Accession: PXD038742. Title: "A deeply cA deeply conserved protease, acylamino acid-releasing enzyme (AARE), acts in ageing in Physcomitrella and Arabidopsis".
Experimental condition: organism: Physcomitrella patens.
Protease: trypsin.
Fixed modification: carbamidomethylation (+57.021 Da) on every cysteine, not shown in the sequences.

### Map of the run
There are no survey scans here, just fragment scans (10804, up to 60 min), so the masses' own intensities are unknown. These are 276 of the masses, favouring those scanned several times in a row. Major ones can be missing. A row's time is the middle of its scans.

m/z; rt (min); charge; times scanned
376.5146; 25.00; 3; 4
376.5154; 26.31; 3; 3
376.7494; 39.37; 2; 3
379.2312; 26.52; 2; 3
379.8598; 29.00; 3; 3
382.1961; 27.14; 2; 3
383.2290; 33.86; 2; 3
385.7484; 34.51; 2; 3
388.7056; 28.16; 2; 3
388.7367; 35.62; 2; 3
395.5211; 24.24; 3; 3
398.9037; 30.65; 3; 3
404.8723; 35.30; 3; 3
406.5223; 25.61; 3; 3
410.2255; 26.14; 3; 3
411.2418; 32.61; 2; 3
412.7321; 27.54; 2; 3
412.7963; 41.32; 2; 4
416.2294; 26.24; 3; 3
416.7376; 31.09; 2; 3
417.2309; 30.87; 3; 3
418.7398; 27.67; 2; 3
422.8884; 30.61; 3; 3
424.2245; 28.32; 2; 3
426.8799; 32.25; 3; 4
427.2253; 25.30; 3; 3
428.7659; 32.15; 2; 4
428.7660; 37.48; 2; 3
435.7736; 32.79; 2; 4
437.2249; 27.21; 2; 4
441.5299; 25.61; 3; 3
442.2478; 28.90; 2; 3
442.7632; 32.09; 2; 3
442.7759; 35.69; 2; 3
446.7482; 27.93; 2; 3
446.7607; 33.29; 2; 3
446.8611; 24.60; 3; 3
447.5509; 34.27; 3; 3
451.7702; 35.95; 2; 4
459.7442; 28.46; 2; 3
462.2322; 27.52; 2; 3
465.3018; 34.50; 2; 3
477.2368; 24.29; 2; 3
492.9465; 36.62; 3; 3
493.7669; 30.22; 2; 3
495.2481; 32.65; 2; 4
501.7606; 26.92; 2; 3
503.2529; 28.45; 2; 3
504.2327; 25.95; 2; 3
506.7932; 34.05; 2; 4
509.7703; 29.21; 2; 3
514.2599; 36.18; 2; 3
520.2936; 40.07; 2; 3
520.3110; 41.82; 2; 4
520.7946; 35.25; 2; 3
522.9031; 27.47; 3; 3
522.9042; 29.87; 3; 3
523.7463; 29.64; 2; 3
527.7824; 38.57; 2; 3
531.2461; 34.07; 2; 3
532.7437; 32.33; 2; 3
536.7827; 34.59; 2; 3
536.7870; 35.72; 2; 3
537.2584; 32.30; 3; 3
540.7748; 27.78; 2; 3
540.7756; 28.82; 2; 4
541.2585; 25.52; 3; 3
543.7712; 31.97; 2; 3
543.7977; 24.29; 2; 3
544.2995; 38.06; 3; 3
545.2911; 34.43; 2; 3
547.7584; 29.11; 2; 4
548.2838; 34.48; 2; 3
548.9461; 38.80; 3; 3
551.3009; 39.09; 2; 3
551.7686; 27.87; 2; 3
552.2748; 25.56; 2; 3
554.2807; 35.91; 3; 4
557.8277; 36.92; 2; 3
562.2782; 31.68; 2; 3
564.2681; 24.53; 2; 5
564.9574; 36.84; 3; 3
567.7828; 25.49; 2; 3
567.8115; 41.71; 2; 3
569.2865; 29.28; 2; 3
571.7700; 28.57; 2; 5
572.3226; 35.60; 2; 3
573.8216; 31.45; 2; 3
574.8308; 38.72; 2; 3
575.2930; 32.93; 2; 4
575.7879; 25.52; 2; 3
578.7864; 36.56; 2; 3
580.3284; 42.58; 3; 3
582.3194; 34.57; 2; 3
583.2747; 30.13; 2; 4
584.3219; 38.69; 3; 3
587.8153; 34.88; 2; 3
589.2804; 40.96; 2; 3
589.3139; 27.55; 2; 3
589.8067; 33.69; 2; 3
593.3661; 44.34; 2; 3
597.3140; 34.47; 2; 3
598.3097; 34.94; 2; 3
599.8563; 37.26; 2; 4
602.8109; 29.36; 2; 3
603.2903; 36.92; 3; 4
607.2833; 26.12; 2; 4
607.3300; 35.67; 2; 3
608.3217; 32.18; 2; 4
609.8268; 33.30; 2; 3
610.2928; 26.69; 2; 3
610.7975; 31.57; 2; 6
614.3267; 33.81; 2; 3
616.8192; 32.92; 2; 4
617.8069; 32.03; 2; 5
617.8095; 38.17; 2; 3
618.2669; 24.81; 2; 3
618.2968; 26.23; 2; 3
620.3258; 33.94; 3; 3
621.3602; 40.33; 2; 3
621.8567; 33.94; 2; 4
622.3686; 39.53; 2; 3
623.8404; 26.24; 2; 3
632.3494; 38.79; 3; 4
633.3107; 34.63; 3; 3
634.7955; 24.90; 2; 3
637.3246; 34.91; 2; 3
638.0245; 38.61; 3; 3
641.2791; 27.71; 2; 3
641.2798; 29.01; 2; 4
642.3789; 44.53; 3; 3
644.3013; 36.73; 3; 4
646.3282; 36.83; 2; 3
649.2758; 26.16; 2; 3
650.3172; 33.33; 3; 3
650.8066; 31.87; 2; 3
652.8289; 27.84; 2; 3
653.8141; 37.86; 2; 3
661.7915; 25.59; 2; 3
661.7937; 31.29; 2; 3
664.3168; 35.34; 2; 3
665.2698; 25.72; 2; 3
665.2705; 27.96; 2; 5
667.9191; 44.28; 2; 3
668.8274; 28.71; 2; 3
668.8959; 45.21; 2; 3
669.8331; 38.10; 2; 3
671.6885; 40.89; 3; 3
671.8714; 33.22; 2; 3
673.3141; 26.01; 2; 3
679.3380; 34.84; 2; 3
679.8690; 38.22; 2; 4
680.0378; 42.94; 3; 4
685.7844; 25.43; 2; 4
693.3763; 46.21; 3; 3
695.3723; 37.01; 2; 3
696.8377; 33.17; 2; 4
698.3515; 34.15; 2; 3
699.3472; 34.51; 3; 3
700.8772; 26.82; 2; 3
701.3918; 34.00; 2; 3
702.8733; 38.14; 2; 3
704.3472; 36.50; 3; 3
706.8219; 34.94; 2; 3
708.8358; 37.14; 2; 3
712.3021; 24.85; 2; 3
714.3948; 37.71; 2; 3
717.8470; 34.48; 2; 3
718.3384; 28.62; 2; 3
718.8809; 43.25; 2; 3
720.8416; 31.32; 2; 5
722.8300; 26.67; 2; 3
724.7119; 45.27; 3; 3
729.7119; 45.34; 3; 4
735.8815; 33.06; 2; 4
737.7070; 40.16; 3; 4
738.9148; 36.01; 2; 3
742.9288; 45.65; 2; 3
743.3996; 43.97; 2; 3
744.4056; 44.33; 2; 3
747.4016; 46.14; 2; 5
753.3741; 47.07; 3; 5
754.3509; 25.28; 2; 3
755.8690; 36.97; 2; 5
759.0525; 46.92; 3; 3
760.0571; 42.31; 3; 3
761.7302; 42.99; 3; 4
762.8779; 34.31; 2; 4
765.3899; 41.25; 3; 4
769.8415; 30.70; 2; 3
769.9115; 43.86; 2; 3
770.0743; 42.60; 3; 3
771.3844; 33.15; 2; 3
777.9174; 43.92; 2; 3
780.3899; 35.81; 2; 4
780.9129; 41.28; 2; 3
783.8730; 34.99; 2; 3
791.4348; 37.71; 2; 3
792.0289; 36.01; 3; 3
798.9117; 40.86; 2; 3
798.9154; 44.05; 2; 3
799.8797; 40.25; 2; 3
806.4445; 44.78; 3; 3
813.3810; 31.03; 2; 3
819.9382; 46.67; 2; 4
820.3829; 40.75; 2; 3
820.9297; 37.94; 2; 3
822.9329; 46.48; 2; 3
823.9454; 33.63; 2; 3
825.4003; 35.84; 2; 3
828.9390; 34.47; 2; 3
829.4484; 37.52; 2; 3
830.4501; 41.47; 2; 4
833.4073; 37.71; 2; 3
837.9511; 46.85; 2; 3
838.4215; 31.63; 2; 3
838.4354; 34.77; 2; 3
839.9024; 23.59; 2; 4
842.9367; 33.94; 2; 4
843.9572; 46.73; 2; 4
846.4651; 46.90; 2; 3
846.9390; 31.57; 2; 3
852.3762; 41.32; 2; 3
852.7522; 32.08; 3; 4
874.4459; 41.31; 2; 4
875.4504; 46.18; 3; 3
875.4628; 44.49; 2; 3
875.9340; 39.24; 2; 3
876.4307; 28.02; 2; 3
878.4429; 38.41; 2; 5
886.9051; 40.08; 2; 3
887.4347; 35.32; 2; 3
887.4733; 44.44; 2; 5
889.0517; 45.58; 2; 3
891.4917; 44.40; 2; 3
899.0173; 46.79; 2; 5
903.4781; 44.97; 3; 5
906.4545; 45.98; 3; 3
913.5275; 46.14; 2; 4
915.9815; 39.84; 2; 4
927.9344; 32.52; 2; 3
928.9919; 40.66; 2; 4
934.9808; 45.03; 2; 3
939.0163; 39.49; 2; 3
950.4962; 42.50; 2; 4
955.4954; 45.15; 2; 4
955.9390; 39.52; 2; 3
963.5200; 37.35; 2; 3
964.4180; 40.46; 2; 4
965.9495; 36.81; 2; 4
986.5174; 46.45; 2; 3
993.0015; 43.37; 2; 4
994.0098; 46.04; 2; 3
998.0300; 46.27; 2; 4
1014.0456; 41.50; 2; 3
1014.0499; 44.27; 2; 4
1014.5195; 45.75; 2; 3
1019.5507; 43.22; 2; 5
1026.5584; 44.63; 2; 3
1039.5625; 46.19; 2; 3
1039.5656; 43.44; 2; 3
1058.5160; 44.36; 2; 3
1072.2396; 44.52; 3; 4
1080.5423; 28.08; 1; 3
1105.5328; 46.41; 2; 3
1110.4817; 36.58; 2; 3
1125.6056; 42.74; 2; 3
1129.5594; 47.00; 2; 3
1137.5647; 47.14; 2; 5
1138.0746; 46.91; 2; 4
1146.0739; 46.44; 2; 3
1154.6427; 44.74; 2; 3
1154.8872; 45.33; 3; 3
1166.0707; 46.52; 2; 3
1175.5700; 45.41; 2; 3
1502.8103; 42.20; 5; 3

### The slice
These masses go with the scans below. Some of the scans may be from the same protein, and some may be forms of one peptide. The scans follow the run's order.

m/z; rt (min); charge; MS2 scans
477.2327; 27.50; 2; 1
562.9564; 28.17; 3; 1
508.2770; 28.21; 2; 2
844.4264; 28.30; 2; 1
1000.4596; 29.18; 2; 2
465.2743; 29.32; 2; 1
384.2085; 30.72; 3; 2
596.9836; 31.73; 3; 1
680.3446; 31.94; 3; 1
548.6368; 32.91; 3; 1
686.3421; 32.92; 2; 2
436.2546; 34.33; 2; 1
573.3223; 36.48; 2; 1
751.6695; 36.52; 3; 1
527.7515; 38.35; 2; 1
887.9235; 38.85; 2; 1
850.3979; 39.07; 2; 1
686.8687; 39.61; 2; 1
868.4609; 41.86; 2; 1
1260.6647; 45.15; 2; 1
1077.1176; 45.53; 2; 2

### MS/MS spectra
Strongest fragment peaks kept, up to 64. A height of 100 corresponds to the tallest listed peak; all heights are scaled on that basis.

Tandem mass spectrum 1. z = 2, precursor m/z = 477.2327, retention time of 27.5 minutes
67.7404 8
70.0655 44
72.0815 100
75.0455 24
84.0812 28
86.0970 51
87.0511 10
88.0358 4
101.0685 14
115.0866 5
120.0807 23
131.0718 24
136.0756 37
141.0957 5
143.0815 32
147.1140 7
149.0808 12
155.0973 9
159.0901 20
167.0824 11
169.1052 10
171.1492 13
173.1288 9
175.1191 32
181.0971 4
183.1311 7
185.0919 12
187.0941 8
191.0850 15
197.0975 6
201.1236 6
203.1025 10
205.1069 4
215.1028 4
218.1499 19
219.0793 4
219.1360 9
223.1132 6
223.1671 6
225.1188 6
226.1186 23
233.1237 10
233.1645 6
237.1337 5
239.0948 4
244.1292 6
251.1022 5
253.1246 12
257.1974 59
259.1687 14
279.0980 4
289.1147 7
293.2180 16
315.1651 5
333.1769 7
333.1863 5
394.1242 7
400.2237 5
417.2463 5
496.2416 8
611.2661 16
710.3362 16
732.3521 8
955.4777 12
Matched peaks:
147.11 → y1 +K
218.15 → y2 +A
333.18 → y3 +D
496.24 → y4 +Y
611.27 → y5 +D
710.34 → y6 +V
244.13 → b3 +GSV
201.12 → y2-17
315.17 → y3-18
226.12 → b3-18
394.12 → internal-DYD
72.08 → immonium V
84.08 → immonium K-17
136.08 → immonium Y
Suggested sequence: GSVVDYDAK
Estimated confidence: 0.99
Protein: Uncharacterized protein (LOC112275526, A0A7I4CNE1, Physcomitrium patens)

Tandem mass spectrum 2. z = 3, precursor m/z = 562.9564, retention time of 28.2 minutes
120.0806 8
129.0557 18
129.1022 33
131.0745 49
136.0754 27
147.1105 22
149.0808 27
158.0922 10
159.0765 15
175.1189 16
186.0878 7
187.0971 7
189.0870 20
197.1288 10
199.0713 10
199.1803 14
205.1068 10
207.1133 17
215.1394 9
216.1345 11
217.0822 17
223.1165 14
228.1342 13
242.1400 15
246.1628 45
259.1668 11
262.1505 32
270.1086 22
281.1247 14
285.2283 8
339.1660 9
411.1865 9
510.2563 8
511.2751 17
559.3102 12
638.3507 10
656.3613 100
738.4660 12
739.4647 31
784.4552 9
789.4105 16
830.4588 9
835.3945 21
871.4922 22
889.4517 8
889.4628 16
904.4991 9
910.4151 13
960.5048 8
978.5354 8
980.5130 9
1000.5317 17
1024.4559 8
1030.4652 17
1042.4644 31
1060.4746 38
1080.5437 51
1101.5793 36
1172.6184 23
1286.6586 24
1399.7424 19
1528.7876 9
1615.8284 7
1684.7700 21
Matched peaks:
147.11 → y1 +K
559.31 → y5
656.36 → y6 +P
784.46 → y7 +K
871.49 → y8 +S
1000.53 → y9 +E
1101.58 → y10 +T
1172.62 → y11 +A
1286.66 → y12 +N
1399.74 → y13 +L
1528.79 → y14 +E
1615.83 → y15 +S
159.08 → b2 +AS
129.10 → y1-18
223.12 → y4-17^2
638.35 → y6-18
270.11 → b3-18
411.19 → internal-PPSE
510.26 → internal-PPSEV
Suggested sequence: ASELNATESKPPSEVK
Estimated confidence: 0.99
Protein: Uncharacterized protein (LOC112275526, A0A7I4CNE1, Physcomitrium patens)

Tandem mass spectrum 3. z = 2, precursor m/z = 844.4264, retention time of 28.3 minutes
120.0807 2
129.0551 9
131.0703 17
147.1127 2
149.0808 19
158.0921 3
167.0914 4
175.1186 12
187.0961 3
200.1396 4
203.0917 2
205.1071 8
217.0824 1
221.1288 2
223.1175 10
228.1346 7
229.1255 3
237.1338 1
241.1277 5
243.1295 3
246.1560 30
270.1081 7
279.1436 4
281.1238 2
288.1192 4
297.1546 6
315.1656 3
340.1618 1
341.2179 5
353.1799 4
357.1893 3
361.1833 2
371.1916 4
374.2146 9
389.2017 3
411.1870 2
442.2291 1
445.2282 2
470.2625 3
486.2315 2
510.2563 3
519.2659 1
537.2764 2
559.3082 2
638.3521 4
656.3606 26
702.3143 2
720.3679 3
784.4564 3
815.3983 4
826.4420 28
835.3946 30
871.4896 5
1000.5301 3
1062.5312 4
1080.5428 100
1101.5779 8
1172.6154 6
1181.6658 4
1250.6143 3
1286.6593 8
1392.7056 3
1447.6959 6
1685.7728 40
Matched peaks:
147.11 → y1 +K
559.31 → y5
656.36 → y6 +P
784.46 → y7 +K
871.49 → y8 +S
1000.53 → y9 +E
1101.58 → y10 +T
1172.62 → y11 +A
1286.66 → y12 +N
288.12 → b3 +ASE
445.23 → y4-17
638.35 → y6-18
270.11 → b3-18
Suggested sequence: ASELNATESKPPSEVK selected as M+1
Estimated confidence: 0.85
Protein: Uncharacterized protein (LOC112275526, A0A7I4CNE1, Physcomitrium patens)

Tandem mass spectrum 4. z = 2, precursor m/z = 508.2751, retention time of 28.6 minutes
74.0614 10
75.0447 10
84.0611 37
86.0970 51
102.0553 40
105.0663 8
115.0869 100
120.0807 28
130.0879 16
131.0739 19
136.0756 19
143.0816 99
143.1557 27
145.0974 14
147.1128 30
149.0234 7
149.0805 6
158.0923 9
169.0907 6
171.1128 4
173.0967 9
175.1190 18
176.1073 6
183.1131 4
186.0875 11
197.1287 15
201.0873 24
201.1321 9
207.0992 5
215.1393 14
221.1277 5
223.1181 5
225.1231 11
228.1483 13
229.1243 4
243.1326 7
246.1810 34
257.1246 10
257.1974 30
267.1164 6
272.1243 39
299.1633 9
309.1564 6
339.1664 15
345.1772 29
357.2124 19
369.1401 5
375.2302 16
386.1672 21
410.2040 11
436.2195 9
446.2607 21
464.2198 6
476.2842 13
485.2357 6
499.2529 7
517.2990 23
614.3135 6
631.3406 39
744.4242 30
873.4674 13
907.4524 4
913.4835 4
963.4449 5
Matched peaks:
147.11 → y1 +K
246.18 → y2 +V
446.26 → y4 +AE
517.30 → y5 +A
631.34 → y6 +N
744.42 → y7 +L
873.47 → y8 +E
143.08 → b2 +AA
272.12 → b3 +E
499.25 → b5 +LN
130.09 → y1-17
357.21 → y3-18
614.31 → y6-17
115.09 → a2
158.09 → internal-NA-28
186.09 → internal-NA
201.09 → internal-AE
215.14 → internal-EL-28
225.12 → internal-EL-18
243.13 → internal-EL
257.12 → internal-NAA
386.17 → internal-NAAE
86.10 → immonium L/I
102.06 → immonium E
Suggested sequence: AAELNAAEVK
Estimated confidence: 0.99
Protein: Uncharacterized protein (LOC112275526, A0A7I4CNE1, Physcomitrium patens)

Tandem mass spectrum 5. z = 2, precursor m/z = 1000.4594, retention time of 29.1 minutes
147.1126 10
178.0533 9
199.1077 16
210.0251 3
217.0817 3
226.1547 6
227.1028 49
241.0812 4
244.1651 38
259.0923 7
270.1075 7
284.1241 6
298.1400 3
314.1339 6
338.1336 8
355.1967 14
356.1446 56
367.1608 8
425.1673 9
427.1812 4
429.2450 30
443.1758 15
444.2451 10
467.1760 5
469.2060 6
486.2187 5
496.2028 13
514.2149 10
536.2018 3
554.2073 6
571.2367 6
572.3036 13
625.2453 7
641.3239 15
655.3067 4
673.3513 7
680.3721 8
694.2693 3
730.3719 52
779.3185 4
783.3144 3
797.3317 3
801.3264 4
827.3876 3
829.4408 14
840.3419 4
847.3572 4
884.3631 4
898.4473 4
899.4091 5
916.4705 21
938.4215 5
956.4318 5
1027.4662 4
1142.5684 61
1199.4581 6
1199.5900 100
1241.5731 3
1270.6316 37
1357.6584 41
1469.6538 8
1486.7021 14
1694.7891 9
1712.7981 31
Matched peaks:
147.11 → y1 +K
244.17 → y2 +P
444.25 → y4 +AE
572.30 → y6 +GA
673.35 → y7 +T
730.37 → y8 +G
829.44 → y9 +V
916.47 → y10 +S
1142.57 → y12 +PE
1199.59 → y13 +G
1270.63 → y14 +A
1357.66 → y15 +S
1486.70 → y16 +E
1712.80 → y18 +PE
514.21 → b5
801.33 → b8 +ESA
226.15 → y2-18
355.20 → y3-18
1694.79 → y18-18
956.43 → y20-17^2
270.11 → b3-18
367.16 → b4-18
496.20 → b5-18
625.25 → b6-18
783.31 → b8-18
840.34 → b9-18
486.22 → a5
199.11 → internal-EP-28
217.08 → internal-SE
227.10 → internal-EP
241.08 → internal-EE-18
259.09 → internal-EE
284.12 → internal-GPE
298.14 → internal-AEP
314.13 → internal-SEP
338.13 → internal-EPE-18
356.14 → internal-EPE
443.18 → internal-SEPE
571.24 → internal-PEESAG
Suggested sequence: ASEPEESAGPESVGTGAAEPK
Estimated confidence: 0.99
Protein: Uncharacterized protein (LOC112275526, A0A7I4CNE1, Physcomitrium patens)

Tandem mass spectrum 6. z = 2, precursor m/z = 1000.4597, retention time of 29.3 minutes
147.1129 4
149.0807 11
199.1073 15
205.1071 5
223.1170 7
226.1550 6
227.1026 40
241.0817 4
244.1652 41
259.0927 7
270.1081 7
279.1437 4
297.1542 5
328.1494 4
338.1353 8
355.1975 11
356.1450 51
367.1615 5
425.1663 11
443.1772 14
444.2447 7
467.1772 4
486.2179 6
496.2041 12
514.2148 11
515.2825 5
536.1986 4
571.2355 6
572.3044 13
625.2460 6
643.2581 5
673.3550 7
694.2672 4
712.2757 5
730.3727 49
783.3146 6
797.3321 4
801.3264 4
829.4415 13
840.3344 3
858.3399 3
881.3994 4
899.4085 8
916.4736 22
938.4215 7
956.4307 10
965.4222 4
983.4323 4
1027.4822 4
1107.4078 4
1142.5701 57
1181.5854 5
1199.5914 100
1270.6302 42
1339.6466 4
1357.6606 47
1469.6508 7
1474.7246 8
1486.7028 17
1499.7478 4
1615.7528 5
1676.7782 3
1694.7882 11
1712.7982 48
The same precursor as scan 5 and at about the same time. Shared peaks include scan 5's y9, y10, y12, y13, y14, y15, y16 and y18.
Matched peaks:
147.11 → y1 +K
244.17 → y2 +P
444.24 → y4 +AE
515.28 → y5 +A
572.30 → y6 +G
673.36 → y7 +T
730.37 → y8 +G
829.44 → y9 +V
916.47 → y10 +S
1142.57 → y12 +PE
1199.59 → y13 +G
1270.63 → y14 +A
1357.66 → y15 +S
1486.70 → y16 +E
1615.75 → y17 +E
1712.80 → y18 +P
514.21 → b5
643.26 → b6 +E
801.33 → b8 +SA
858.34 → b9 +G
226.16 → y2-18
355.20 → y3-18
1181.59 → y13-18
1339.65 → y15-18
1694.79 → y18-18
956.43 → y20-17^2
270.11 → b3-18
367.16 → b4-18
496.20 → b5-18
625.25 → b6-18
712.28 → b7-18
783.31 → b8-18
840.33 → b9-18
486.22 → a5
199.11 → internal-EP-28
227.10 → internal-EP
241.08 → internal-EE-18
259.09 → internal-EE
338.14 → internal-EPE-18
356.15 → internal-EPE
443.18 → internal-SEPE
571.24 → internal-PEESAG
Suggested sequence: ASEPEESAGPESVGTGAAEPK
Estimated confidence: 0.99
Protein: Uncharacterized protein (LOC112275526, A0A7I4CNE1, Physcomitrium patens)

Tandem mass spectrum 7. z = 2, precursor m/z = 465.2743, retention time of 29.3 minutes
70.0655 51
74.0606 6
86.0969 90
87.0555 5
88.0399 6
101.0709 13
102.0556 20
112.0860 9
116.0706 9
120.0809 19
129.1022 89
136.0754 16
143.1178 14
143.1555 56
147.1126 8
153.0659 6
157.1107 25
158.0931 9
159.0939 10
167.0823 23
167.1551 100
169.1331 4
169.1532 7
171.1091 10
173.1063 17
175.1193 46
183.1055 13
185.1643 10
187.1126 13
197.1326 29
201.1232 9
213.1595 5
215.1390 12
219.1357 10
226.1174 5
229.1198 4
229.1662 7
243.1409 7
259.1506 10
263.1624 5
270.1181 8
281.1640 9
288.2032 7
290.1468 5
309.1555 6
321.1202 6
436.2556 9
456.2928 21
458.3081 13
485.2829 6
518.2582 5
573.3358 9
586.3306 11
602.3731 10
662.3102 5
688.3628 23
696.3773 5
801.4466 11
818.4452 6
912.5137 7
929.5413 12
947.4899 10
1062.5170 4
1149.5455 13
Matched peaks:
175.12 → y1 +R
288.20 → y2 +L
458.31 → y4 +AV
573.34 → y5 +D
688.36 → y6 +D
801.45 → y7 +L
158.09 → y1-17
929.54 → precursor
86.10 → immonium L/I
88.04 → immonium D
112.09 → immonium R-17
Suggested sequence: KLDDAVLR
Estimated confidence: 0.99
Protein: Reticulon-like protein (LOC112289448, A0A2K1JPG2, Physcomitrium patens)
Probable second peptide in the scan: EISDETDRITGR (3+), giving y5 602.37, y7 818.45, y8 947.49, y9 1062.52, y10 1149.55

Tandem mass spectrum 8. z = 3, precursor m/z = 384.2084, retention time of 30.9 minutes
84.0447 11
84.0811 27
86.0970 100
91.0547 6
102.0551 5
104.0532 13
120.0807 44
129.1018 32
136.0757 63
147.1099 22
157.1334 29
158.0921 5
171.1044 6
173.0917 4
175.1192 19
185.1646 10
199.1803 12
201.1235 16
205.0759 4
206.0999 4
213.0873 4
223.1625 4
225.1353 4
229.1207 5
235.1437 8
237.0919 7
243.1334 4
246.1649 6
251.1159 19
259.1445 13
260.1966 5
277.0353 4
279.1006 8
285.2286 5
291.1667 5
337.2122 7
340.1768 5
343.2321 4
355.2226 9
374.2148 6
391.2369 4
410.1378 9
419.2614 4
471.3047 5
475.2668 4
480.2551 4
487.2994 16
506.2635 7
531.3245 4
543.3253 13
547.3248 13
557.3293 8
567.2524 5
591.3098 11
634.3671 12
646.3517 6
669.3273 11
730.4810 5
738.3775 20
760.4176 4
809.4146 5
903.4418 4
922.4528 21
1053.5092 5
Matched peaks:
175.12 → y1 +R
531.32 → y4 +EKV
646.35 → y5 +D
809.41 → y6 +Y
158.09 → y1-17
199.18 → a2
84.04 → immonium E-18
84.08 → immonium K-17
86.10 → immonium L/I
102.06 → immonium E
136.08 → immonium Y
Suggested sequence: LLDYDEKVR
Estimated confidence: 0.75
Protein: Uncharacterized protein (LOC112275526, A0A7I4CNE1, Physcomitrium patens), if the peptide is right
Probable second peptide in the scan: AIEVFGDKSGK (3+), giving y3 291.17, y4 419.26, y6 591.31, y7 738.38

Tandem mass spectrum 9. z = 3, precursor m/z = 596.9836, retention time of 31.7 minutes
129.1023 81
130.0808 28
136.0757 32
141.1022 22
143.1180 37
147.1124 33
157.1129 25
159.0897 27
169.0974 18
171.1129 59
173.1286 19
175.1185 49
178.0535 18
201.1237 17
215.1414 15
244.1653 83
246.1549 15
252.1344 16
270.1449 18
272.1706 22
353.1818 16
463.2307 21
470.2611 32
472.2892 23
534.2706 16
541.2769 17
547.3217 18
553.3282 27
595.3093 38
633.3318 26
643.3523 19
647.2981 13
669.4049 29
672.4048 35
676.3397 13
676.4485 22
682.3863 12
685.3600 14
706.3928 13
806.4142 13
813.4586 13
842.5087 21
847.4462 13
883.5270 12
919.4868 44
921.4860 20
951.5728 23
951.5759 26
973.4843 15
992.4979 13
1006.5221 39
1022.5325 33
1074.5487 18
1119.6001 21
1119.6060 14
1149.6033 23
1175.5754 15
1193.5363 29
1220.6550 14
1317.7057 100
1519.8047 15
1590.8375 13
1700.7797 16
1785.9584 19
Matched peaks:
147.11 → y1 +K
244.17 → y2 +P
470.26 → y4 +PE
919.49 → y8
1006.52 → y9 +S
1119.61 → y10 +L
1220.66 → y11 +T
1317.71 → y12 +P
1519.80 → y14 +TT
1590.84 → y15 +A
270.14 → b3 +TPA
129.10 → y1-18
252.13 → b3-18
353.18 → b4-18
171.11 → a2
136.08 → immonium Y
Suggested sequence: TPATTPTLSGTKYPEPK
Estimated confidence: 0.99
Protein: Uncharacterized protein (LOC112275526, A0A7I4CNE1, Physcomitrium patens)

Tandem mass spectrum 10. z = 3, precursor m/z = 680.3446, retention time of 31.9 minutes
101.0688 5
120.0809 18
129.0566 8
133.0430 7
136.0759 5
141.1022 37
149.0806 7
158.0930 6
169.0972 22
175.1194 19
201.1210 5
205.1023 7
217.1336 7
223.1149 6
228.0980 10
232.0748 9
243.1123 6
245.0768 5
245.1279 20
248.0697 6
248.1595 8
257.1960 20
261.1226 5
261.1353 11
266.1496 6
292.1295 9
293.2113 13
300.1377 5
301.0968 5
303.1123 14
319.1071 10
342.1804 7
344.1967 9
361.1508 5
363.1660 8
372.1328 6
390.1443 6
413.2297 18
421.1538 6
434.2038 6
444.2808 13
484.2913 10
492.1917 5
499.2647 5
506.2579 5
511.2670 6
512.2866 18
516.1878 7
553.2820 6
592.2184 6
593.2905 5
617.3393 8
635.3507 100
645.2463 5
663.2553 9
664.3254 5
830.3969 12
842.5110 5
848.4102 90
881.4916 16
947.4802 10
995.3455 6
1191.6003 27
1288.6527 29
Matched peaks: no assignments
Suggested sequence: unknown
Several fragments fit a peptide of similar m/z: APPFVPSASSNTGK (2+), giving b2 169.10, b3 266.15, y5 506.26, b5 512.29, y6 593.29, y7 664.33, y9 848.41, y10 947.48, y12 1191.60, y13 1288.65

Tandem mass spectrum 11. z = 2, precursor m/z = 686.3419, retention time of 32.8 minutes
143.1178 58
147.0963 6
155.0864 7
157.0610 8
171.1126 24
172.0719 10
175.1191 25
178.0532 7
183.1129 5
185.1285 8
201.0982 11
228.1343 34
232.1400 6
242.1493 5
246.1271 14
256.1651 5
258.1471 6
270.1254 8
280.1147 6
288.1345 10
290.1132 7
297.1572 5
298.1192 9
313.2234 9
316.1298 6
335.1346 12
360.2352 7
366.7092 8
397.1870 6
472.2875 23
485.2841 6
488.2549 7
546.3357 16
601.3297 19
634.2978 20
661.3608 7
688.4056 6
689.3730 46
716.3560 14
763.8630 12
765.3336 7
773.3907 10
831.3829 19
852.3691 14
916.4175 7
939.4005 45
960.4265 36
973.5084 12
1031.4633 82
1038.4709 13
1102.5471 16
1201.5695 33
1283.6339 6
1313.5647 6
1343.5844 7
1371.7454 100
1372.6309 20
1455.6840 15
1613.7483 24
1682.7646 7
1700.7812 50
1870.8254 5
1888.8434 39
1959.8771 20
Matched peaks:
175.12 → y1 +R
472.29 → y4 +PLS
601.33 → y5 +E
716.36 → y6 +D
831.38 → y7 +D
960.43 → y8 +E
1031.46 → y9 +A
1201.57 → y11 +GI
171.11 → b2 +AV
228.13 → b3 +G
143.12 → a2
242.15 → internal-GIA
Suggested sequence: AVGIAEDDEPLSR
Estimated confidence: 0.99
Protein: a variant or close relative of Uncharacterized protein (LOC112275526, A0A7I4CNE1, Physcomitrium patens)

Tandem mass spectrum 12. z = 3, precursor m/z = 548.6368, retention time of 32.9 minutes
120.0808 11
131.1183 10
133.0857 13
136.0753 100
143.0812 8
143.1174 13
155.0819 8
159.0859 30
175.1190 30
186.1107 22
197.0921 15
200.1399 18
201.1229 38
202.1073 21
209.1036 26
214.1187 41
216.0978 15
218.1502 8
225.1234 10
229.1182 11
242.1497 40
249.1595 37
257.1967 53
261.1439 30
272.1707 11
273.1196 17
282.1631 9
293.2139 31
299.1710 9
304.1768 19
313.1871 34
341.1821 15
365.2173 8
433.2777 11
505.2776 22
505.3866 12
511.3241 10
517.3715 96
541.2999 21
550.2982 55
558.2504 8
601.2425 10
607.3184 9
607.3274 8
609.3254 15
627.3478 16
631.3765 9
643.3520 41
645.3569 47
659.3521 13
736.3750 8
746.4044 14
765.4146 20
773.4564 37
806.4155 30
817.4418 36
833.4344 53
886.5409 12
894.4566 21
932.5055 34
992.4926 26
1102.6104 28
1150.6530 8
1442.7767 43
Matched peaks:
218.15 → y2 +AK
433.28 → y4 +KS
645.36 → y6 +PD
746.40 → y7 +T
833.43 → y8 +S
932.51 → y9 +V
1102.61 → y11 +GL
659.35 → y13^2 +SQ
214.12 → b2 +VN
200.14 → y2-18
201.12 → y2-17
627.35 → y6-18
607.33 → y12-17^2
197.09 → b2-17
273.12 → internal-SQG
299.17 → internal-QGL
341.18 → internal-PDK
Suggested sequence: VNISQGLVSTPDKSAK
Estimated confidence: 0.99
Protein: Uncharacterized protein (LOC112275526, A0A7I4CNE1, Physcomitrium patens)

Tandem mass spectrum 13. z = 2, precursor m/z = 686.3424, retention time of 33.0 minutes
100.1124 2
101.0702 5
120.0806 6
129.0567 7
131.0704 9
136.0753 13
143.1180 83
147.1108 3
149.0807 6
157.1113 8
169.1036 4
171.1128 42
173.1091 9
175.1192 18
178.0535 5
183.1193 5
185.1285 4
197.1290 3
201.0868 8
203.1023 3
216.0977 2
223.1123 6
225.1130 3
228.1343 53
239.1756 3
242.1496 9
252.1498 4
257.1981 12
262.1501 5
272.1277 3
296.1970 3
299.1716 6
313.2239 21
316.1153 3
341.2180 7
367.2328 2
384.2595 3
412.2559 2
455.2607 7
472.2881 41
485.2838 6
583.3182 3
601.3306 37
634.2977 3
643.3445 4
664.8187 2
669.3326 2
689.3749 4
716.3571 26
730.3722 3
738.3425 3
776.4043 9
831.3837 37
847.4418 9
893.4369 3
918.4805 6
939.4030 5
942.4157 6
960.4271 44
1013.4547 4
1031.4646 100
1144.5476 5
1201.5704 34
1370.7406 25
The same precursor as scan 11 and at about the same time. The peaks in common include scan 11's y1, y4, y5, y6, y7, y8, y9 and y11.
Matched peaks:
175.12 → y1 +R
262.15 → y2 +S
472.29 → y4 +PL
601.33 → y5 +E
716.36 → y6 +D
831.38 → y7 +D
960.43 → y8 +E
1031.46 → y9 +A
1144.55 → y10 +I
1201.57 → y11 +G
171.11 → b2 +AV
228.13 → b3 +G
341.22 → b4 +I
412.26 → b5 +A
455.26 → y4-17
583.32 → y5-18
942.42 → y8-18
1013.45 → y9-18
143.12 → a2
313.22 → a4
384.26 → a5
185.13 → internal-IA
201.09 → internal-AE
242.15 → internal-GIA
316.12 → internal-AED
Suggested sequence: AVGIAEDDEPLSR
Estimated confidence: 0.99
Protein: a variant or close relative of Uncharacterized protein (LOC112275526, A0A7I4CNE1, Physcomitrium patens)

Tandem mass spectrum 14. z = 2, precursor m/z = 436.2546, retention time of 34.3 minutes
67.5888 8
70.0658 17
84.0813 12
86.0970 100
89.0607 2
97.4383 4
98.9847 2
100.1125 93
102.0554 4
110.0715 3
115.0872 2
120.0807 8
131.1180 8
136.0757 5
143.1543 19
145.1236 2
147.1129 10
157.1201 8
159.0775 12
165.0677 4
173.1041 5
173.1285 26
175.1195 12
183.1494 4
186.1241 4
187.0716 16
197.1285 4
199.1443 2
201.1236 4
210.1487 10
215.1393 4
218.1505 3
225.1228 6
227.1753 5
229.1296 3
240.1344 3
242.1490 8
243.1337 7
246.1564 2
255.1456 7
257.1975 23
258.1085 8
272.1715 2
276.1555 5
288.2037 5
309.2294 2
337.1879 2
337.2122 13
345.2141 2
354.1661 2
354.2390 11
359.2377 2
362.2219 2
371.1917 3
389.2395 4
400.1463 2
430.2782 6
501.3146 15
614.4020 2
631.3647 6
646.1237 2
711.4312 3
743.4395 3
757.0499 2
Matched peaks:
175.12 → y1 +R
246.16 → y2 +A
359.24 → y3 +L
430.28 → y4 +A
501.31 → y5 +A
614.40 → y6 +L
187.07 → b2 +DA
258.11 → b3 +A
371.19 → b4 +L
229.13 → y2-17
159.08 → a2
86.10 → immonium L/I
Suggested sequence: DAALAALAR
Estimated confidence: 0.99
Protein: Protein kinase domain-containing protein (LOC112289801, A0A2K1JPJ5, Physcomitrium patens)

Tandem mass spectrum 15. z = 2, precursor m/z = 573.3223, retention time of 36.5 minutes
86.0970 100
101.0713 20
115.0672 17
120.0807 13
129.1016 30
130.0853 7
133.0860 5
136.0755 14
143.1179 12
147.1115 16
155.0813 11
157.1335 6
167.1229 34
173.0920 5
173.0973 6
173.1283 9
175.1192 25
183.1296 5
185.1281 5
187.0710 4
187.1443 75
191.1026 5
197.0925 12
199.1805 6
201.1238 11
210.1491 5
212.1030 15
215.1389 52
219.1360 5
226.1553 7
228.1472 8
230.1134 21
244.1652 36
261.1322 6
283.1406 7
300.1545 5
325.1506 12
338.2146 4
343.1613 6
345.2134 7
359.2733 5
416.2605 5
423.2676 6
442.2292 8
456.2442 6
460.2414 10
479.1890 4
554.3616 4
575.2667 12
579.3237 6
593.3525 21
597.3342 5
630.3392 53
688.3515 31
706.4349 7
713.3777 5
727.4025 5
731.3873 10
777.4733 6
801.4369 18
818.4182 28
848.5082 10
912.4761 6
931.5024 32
Matched peaks:
175.12 → y1 +R
630.34 → y6
731.39 → y7 +T
818.42 → y8 +S
931.50 → y9 +L
215.14 → b2 +TL
713.38 → y7-18
187.14 → a2
343.16 → internal-STPG
86.10 → immonium L/I
Suggested sequence: TLLSTPGMAVR
Estimated confidence: 0.99
Protein: DNA-directed RNA polymerase subunit (LOC112291376, A0A2K1JG38, Physcomitrium patens)

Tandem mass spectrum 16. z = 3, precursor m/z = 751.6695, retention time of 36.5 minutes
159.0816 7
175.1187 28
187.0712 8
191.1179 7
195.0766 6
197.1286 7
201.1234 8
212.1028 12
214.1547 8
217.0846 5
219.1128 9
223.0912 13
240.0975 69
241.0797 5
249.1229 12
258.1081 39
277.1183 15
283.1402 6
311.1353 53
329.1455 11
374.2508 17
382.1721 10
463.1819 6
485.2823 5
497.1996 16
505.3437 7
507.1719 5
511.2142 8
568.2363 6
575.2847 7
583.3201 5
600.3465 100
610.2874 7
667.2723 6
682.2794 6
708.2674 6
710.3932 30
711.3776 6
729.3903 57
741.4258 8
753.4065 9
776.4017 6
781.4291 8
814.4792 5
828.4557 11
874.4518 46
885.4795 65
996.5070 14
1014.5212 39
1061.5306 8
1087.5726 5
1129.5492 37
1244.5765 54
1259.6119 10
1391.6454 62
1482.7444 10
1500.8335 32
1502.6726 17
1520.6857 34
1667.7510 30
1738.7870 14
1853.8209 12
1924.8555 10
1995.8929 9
Matched peaks:
175.12 → y1 +R
374.25 → y3 +AK
600.35 → y5 +PE
729.39 → y6 +E
828.46 → y7 +V
885.48 → y8 +G
1014.52 → y9 +E
1129.55 → y10 +D
1244.58 → y11 +D
1391.65 → y12 +F
1520.69 → y13 +E
1667.75 → y14 +F
1738.79 → y15 +A
1853.82 → y16 +D
1924.86 → y17 +A
1995.89 → y18 +A
258.11 → b2 +EQ
329.15 → b3 +A
485.28 → y4-18
583.32 → y5-17
711.38 → y6-18
996.51 → y9-18
1502.67 → y13-18
240.10 → b2-18
241.08 → b2-17
311.14 → b3-18
382.17 → b4-18
497.20 → b5-18
568.24 → b6-18
187.07 → internal-AD
191.12 → internal-AF-28
219.11 → internal-AF
249.12 → internal-FE-28
277.12 → internal-FE
463.18 → internal-DAFE
507.17 → internal-EFDD
Suggested sequence: EQAADAFEFDDEGVEPEAKR
Estimated confidence: 0.99
Protein: Uncharacterized protein (LOC112275526, A0A7I4CNE1, Physcomitrium patens)

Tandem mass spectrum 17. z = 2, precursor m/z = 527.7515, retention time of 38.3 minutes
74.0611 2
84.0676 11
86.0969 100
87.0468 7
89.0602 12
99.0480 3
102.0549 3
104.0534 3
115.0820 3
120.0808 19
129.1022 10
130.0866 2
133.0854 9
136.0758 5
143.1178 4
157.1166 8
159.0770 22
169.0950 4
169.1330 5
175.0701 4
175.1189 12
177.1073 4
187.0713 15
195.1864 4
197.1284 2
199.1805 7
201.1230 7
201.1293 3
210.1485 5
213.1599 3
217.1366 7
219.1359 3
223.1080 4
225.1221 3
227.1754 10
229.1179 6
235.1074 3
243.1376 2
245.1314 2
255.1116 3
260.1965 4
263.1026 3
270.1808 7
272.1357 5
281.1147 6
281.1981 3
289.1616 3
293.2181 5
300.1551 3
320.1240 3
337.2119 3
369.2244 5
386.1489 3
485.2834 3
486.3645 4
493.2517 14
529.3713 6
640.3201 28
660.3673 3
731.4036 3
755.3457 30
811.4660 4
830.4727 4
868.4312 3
Matched peaks:
175.12 → y1 +R
289.16 → y2 +N
493.25 → y4 +GF
640.32 → y5 +F
755.35 → y6 +D
868.43 → y7 +I
187.07 → b2 +DA
300.16 → b3 +I
272.14 → y2-17
159.08 → a2
201.12 → internal-ID-28
229.12 → internal-ID
235.11 → internal-DF-28
263.10 → internal-DF
320.12 → internal-DFG
86.10 → immonium L/I
120.08 → immonium F
Suggested sequence: DAIDFGFNR
Estimated confidence: 0.99
Protein: DUF1499 domain-containing protein (LOC112276056, A0A7I4CHT2, Physcomitrium patens)

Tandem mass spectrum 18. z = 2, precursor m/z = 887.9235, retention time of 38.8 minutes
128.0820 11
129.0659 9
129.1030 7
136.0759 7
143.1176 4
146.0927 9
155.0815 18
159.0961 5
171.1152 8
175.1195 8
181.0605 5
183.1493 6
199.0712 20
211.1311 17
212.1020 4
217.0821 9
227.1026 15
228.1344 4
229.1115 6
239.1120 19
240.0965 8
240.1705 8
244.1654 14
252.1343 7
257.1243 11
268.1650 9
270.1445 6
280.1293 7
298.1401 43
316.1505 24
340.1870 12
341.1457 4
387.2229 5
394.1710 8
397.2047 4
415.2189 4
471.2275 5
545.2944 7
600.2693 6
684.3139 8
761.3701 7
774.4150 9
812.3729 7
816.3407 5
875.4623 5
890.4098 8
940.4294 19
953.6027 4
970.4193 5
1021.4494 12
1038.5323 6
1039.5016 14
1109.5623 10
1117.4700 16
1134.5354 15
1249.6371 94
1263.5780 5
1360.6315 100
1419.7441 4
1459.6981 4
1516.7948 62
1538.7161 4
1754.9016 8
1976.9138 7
Matched peaks:
244.17 → y2 +PK
545.29 → y5 +TAE
761.37 → y7 +TD
890.41 → y8 +E
1021.45 → y9 +M
1134.54 → y10 +L
1263.58 → y11 +E
1360.63 → y12 +P
1459.70 → y13 +V
217.08 → b2 +ES
316.15 → b3 +V
415.22 → b4 +V
129.10 → y1-18
199.07 → b2-18
298.14 → b3-18
397.20 → b4-18
387.22 → a4
340.19 → internal-PEL
471.23 → internal-PELM
600.27 → internal-PELME
Suggested sequence: ESVVPELMETDTAEPK
Estimated confidence: 0.99
Protein: Uncharacterized protein (LOC112275526, A0A7I4CNE1, Physcomitrium patens)
Probable second peptide in the scan: QQPGLPLVQQSVYCR (2+), giving y1 175.12, b2 257.12, y5 684.31, y6 812.37, y7 940.43, y8 1039.50, y10 1249.64, y12 1419.74, y13 1516.79

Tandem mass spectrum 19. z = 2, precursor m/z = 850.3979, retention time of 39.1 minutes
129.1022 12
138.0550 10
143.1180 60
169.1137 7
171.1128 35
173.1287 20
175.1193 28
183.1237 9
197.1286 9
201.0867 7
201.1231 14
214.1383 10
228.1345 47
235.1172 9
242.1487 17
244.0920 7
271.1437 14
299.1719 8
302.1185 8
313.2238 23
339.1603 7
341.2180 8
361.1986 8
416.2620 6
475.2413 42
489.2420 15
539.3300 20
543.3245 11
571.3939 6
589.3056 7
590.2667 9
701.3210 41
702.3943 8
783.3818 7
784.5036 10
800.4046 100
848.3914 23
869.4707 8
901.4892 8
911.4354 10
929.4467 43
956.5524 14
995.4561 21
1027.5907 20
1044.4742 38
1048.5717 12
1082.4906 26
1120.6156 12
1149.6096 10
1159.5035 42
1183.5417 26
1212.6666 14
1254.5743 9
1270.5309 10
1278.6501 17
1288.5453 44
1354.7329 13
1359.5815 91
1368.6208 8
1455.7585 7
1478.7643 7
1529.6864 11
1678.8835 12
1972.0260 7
Matched peaks:
175.12 → y1 +R
361.20 → y2 +W
475.24 → y3 +N
590.27 → y4 +D
800.40 → y6 +PL
929.45 → y7 +E
1044.47 → y8 +D
1159.50 → y9 +D
1288.55 → y10 +E
1359.58 → y11 +A
1529.69 → y13 +GI
171.11 → b2 +AV
228.13 → b3 +G
341.22 → b4 +I
783.38 → y6-17
911.44 → y7-18
1270.53 → y10-18
143.12 → a2
313.22 → a4
201.09 → internal-AE
Suggested sequence: AVGIAEDDEPLDNWR
Estimated confidence: 0.99
Protein: Uncharacterized protein (LOC112275526, A0A7I4CNE1, Physcomitrium patens)
Probable second peptide in the scan: QLDQGQAGDNVGLLIR (2+), giving b2 242.15, y5 571.39, y7 784.50, y9 956.55, y10 1027.59, b12 1183.54, y12 1212.67, y14 1455.76

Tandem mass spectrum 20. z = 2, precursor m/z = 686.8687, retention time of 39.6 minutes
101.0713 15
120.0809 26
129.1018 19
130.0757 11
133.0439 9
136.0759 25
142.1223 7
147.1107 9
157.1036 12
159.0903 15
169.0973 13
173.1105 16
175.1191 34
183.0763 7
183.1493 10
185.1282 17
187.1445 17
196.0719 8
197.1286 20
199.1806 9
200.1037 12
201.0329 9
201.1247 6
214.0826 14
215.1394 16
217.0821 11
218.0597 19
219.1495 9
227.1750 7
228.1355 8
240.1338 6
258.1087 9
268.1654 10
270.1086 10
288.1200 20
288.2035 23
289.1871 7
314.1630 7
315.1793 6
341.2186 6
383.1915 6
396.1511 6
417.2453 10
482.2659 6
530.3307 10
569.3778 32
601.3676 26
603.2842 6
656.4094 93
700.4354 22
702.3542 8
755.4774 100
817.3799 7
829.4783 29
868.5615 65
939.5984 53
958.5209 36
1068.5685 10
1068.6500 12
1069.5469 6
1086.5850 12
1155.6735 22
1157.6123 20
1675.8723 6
Matched peaks:
175.12 → y1 +R
288.20 → y2 +L
569.38 → y5 +PAL
656.41 → y6 +S
755.48 → y7 +V
868.56 → y8 +L
939.60 → y9 +A
1068.65 → y10 +E
1155.67 → y11 +S
218.06 → b2 +GC
169.10 → internal-PA
185.13 → internal-AL
199.18 → internal-LL-28
217.08 → internal-SE
227.18 → internal-LL
270.11 → internal-SEA-18
288.12 → internal-SEA
133.04 → immonium C(cam)
Suggested sequence: GCSEALVSPALLR
Estimated confidence: 0.99
Protein: Uncharacterized protein (LOC112275526, A0A7I4CNE1, Physcomitrium patens)

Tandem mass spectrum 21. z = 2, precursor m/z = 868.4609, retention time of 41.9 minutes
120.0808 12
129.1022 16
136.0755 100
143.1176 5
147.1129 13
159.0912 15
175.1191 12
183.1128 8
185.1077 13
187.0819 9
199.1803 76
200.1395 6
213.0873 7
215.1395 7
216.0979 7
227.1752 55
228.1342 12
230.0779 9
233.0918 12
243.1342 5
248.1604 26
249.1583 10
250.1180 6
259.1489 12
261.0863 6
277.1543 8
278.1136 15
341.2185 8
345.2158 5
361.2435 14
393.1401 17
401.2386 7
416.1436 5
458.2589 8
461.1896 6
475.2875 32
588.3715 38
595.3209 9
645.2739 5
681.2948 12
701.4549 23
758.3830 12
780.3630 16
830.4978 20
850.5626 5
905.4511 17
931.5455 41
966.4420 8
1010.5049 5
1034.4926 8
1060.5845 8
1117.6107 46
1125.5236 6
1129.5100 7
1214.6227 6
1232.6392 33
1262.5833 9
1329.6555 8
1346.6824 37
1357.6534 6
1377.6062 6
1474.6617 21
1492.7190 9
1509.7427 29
Matched peaks:
147.11 → y1 +K
248.16 → y2 +T
361.24 → y3 +L
475.29 → y4 +N
588.37 → y5 +L
701.45 → y6 +I
830.50 → y7 +E
931.55 → y8 +T
1060.58 → y9 +E
1117.61 → y10 +G
1232.64 → y11 +D
1346.68 → y12 +N
1509.74 → y13 +Y
227.18 → b2 +IL
129.10 → y1-18
458.26 → y4-17
1214.62 → y11-18
1329.66 → y12-17
1492.72 → y13-17
1357.65 → b12-18
199.18 → a2
200.14 → internal-LN-28
215.14 → internal-LT
228.13 → internal-LN
230.08 → internal-ND
243.13 → internal-EI
249.16 → internal-LY-28
250.12 → internal-YN-28
277.15 → internal-LY
278.11 → internal-YN
341.22 → internal-ILN
393.14 → internal-YND
416.14 → internal-NDGE
136.08 → immonium Y
Suggested sequence: ILYNDGETEILNLTK
Estimated confidence: 0.99
Protein: Uncharacterized protein (LOC112275526, A0A7I4CNE1, Physcomitrium patens)

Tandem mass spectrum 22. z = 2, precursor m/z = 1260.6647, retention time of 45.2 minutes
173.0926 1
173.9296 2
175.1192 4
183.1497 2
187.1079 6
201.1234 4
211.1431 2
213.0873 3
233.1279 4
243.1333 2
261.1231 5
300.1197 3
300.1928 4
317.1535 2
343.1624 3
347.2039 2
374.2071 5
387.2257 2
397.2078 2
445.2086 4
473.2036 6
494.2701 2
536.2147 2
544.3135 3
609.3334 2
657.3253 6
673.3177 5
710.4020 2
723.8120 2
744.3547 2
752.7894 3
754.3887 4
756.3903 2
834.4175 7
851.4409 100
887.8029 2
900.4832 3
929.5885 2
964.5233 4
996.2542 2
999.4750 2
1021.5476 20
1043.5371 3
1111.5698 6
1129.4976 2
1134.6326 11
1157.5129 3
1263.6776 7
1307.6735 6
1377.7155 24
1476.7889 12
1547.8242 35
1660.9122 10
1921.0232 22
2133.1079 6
Matched peaks:
175.12 → y1 +R
347.20 → y3 +AT
494.27 → y4 +F
754.39 → y6 +PY
851.44 → y7 +P
964.52 → y8 +I
1021.55 → y9 +G
1134.63 → y10 +I
1263.68 → y11 +E
1377.72 → y12 +N
1476.79 → y13 +V
1547.82 → y14 +A
1660.91 → y15 +I
1921.02 → y17 +PY
2133.11 → y19 +PD
187.11 → b2 +SV
300.19 → b3 +I
387.23 → b4 +S
1043.54 → b10
834.42 → y7-17
173.09 → internal-AT
183.15 → internal-IP-28
201.12 → internal-IS
211.14 → internal-IP
213.09 → internal-PD
233.13 → internal-PY-28
243.13 → internal-EI
261.12 → internal-PY
300.12 → internal-SPD
343.16 → internal-VNE
374.21 → internal-PYI
473.20 → internal-PDPY
544.31 → internal-PYIAV
657.33 → internal-PDPYIA
Suggested sequence: SVISPDPYIAVNEIGIPPYFATR selected as M+1
Estimated confidence: 0.99
Protein: DNA-directed RNA polymerase subunit (LOC112291376, A0A2K1JG38, Physcomitrium patens)

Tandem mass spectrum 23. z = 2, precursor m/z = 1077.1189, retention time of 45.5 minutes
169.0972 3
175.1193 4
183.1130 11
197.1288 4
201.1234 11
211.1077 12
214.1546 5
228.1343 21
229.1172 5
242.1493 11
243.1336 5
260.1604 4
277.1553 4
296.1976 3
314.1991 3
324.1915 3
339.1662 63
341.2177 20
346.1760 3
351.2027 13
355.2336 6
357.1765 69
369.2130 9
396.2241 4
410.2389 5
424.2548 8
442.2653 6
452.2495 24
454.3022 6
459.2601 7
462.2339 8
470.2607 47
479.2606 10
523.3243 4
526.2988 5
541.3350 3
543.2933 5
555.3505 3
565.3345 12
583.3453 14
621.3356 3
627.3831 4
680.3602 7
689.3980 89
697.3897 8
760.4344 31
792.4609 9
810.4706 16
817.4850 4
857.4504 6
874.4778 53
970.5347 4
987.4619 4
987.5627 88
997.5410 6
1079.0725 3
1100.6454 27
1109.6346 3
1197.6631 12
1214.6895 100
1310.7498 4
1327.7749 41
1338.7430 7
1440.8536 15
Matched peaks: no assignments
Suggested sequence: no peptide assigned

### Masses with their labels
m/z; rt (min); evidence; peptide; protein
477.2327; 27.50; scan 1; GSVVDYDAK; Uncharacterized protein (A0A7I4CNE1)
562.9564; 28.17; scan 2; ASELNATESKPPSEVK; Uncharacterized protein (A0A7I4CNE1)
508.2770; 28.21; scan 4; AAELNAAEVK; Uncharacterized protein (A0A7I4CNE1)
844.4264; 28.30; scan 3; ASELNATESKPPSEVK selected as M+1; Uncharacterized protein (A0A7I4CNE1)
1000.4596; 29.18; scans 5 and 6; ASEPEESAGPESVGTGAAEPK; Uncharacterized protein (A0A7I4CNE1)
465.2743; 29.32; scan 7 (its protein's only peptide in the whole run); KLDDAVLR; Reticulon-like protein (A0A2K1JPG2) (rests on one peptide)
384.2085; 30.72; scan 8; LLDYDEKVR (uncertain); Uncharacterized protein (A0A7I4CNE1), if the peptide is right
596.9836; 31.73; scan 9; TPATTPTLSGTKYPEPK; Uncharacterized protein (A0A7I4CNE1)
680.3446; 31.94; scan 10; unknown; -
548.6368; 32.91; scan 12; VNISQGLVSTPDKSAK; Uncharacterized protein (A0A7I4CNE1)
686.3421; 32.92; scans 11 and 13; AVGIAEDDEPLSR; a variant or close relative of Uncharacterized protein (A0A7I4CNE1)
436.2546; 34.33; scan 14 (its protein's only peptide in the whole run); DAALAALAR; Protein kinase domain-containing protein (A0A2K1JPJ5) (rests on one peptide)
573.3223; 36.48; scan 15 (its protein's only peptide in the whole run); TLLSTPGMAVR; DNA-directed RNA polymerase subunit (A0A2K1JG38) (rests on one peptide)
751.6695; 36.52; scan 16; EQAADAFEFDDEGVEPEAKR; Uncharacterized protein (A0A7I4CNE1)
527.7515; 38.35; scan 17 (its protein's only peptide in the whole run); DAIDFGFNR; DUF1499 domain-containing protein (A0A7I4CHT2) (rests on one peptide)
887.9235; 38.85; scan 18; ESVVPELMETDTAEPK; Uncharacterized protein (A0A7I4CNE1)
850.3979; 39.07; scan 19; AVGIAEDDEPLDNWR; Uncharacterized protein (A0A7I4CNE1)
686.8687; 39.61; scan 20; GCSEALVSPALLR; Uncharacterized protein (A0A7I4CNE1)
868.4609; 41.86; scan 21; ILYNDGETEILNLTK; Uncharacterized protein (A0A7I4CNE1)
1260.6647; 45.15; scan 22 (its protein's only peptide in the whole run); SVISPDPYIAVNEIGIPPYFATR selected as M+1; DNA-directed RNA polymerase subunit (A0A2K1JG38) (rests on one peptide)
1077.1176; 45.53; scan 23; unknown; -

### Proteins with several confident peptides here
- Scans 1, 2, 3, 4, 5, 6, 9, 11, 12, 13, 16, 18, 19, 20 and 21: 12 peptides of Uncharacterized protein (LOC112275526, A0A7I4CNE1, Physcomitrium patens) or of its close relatives. Scan 8 may belong here too.
- Scans 15 and 22: 2 peptides of DNA-directed RNA polymerase subunit (LOC112291376, A0A2K1JG38, Physcomitrium patens). These scans cover residues 480-502 and 558-568 of its 1716 residues.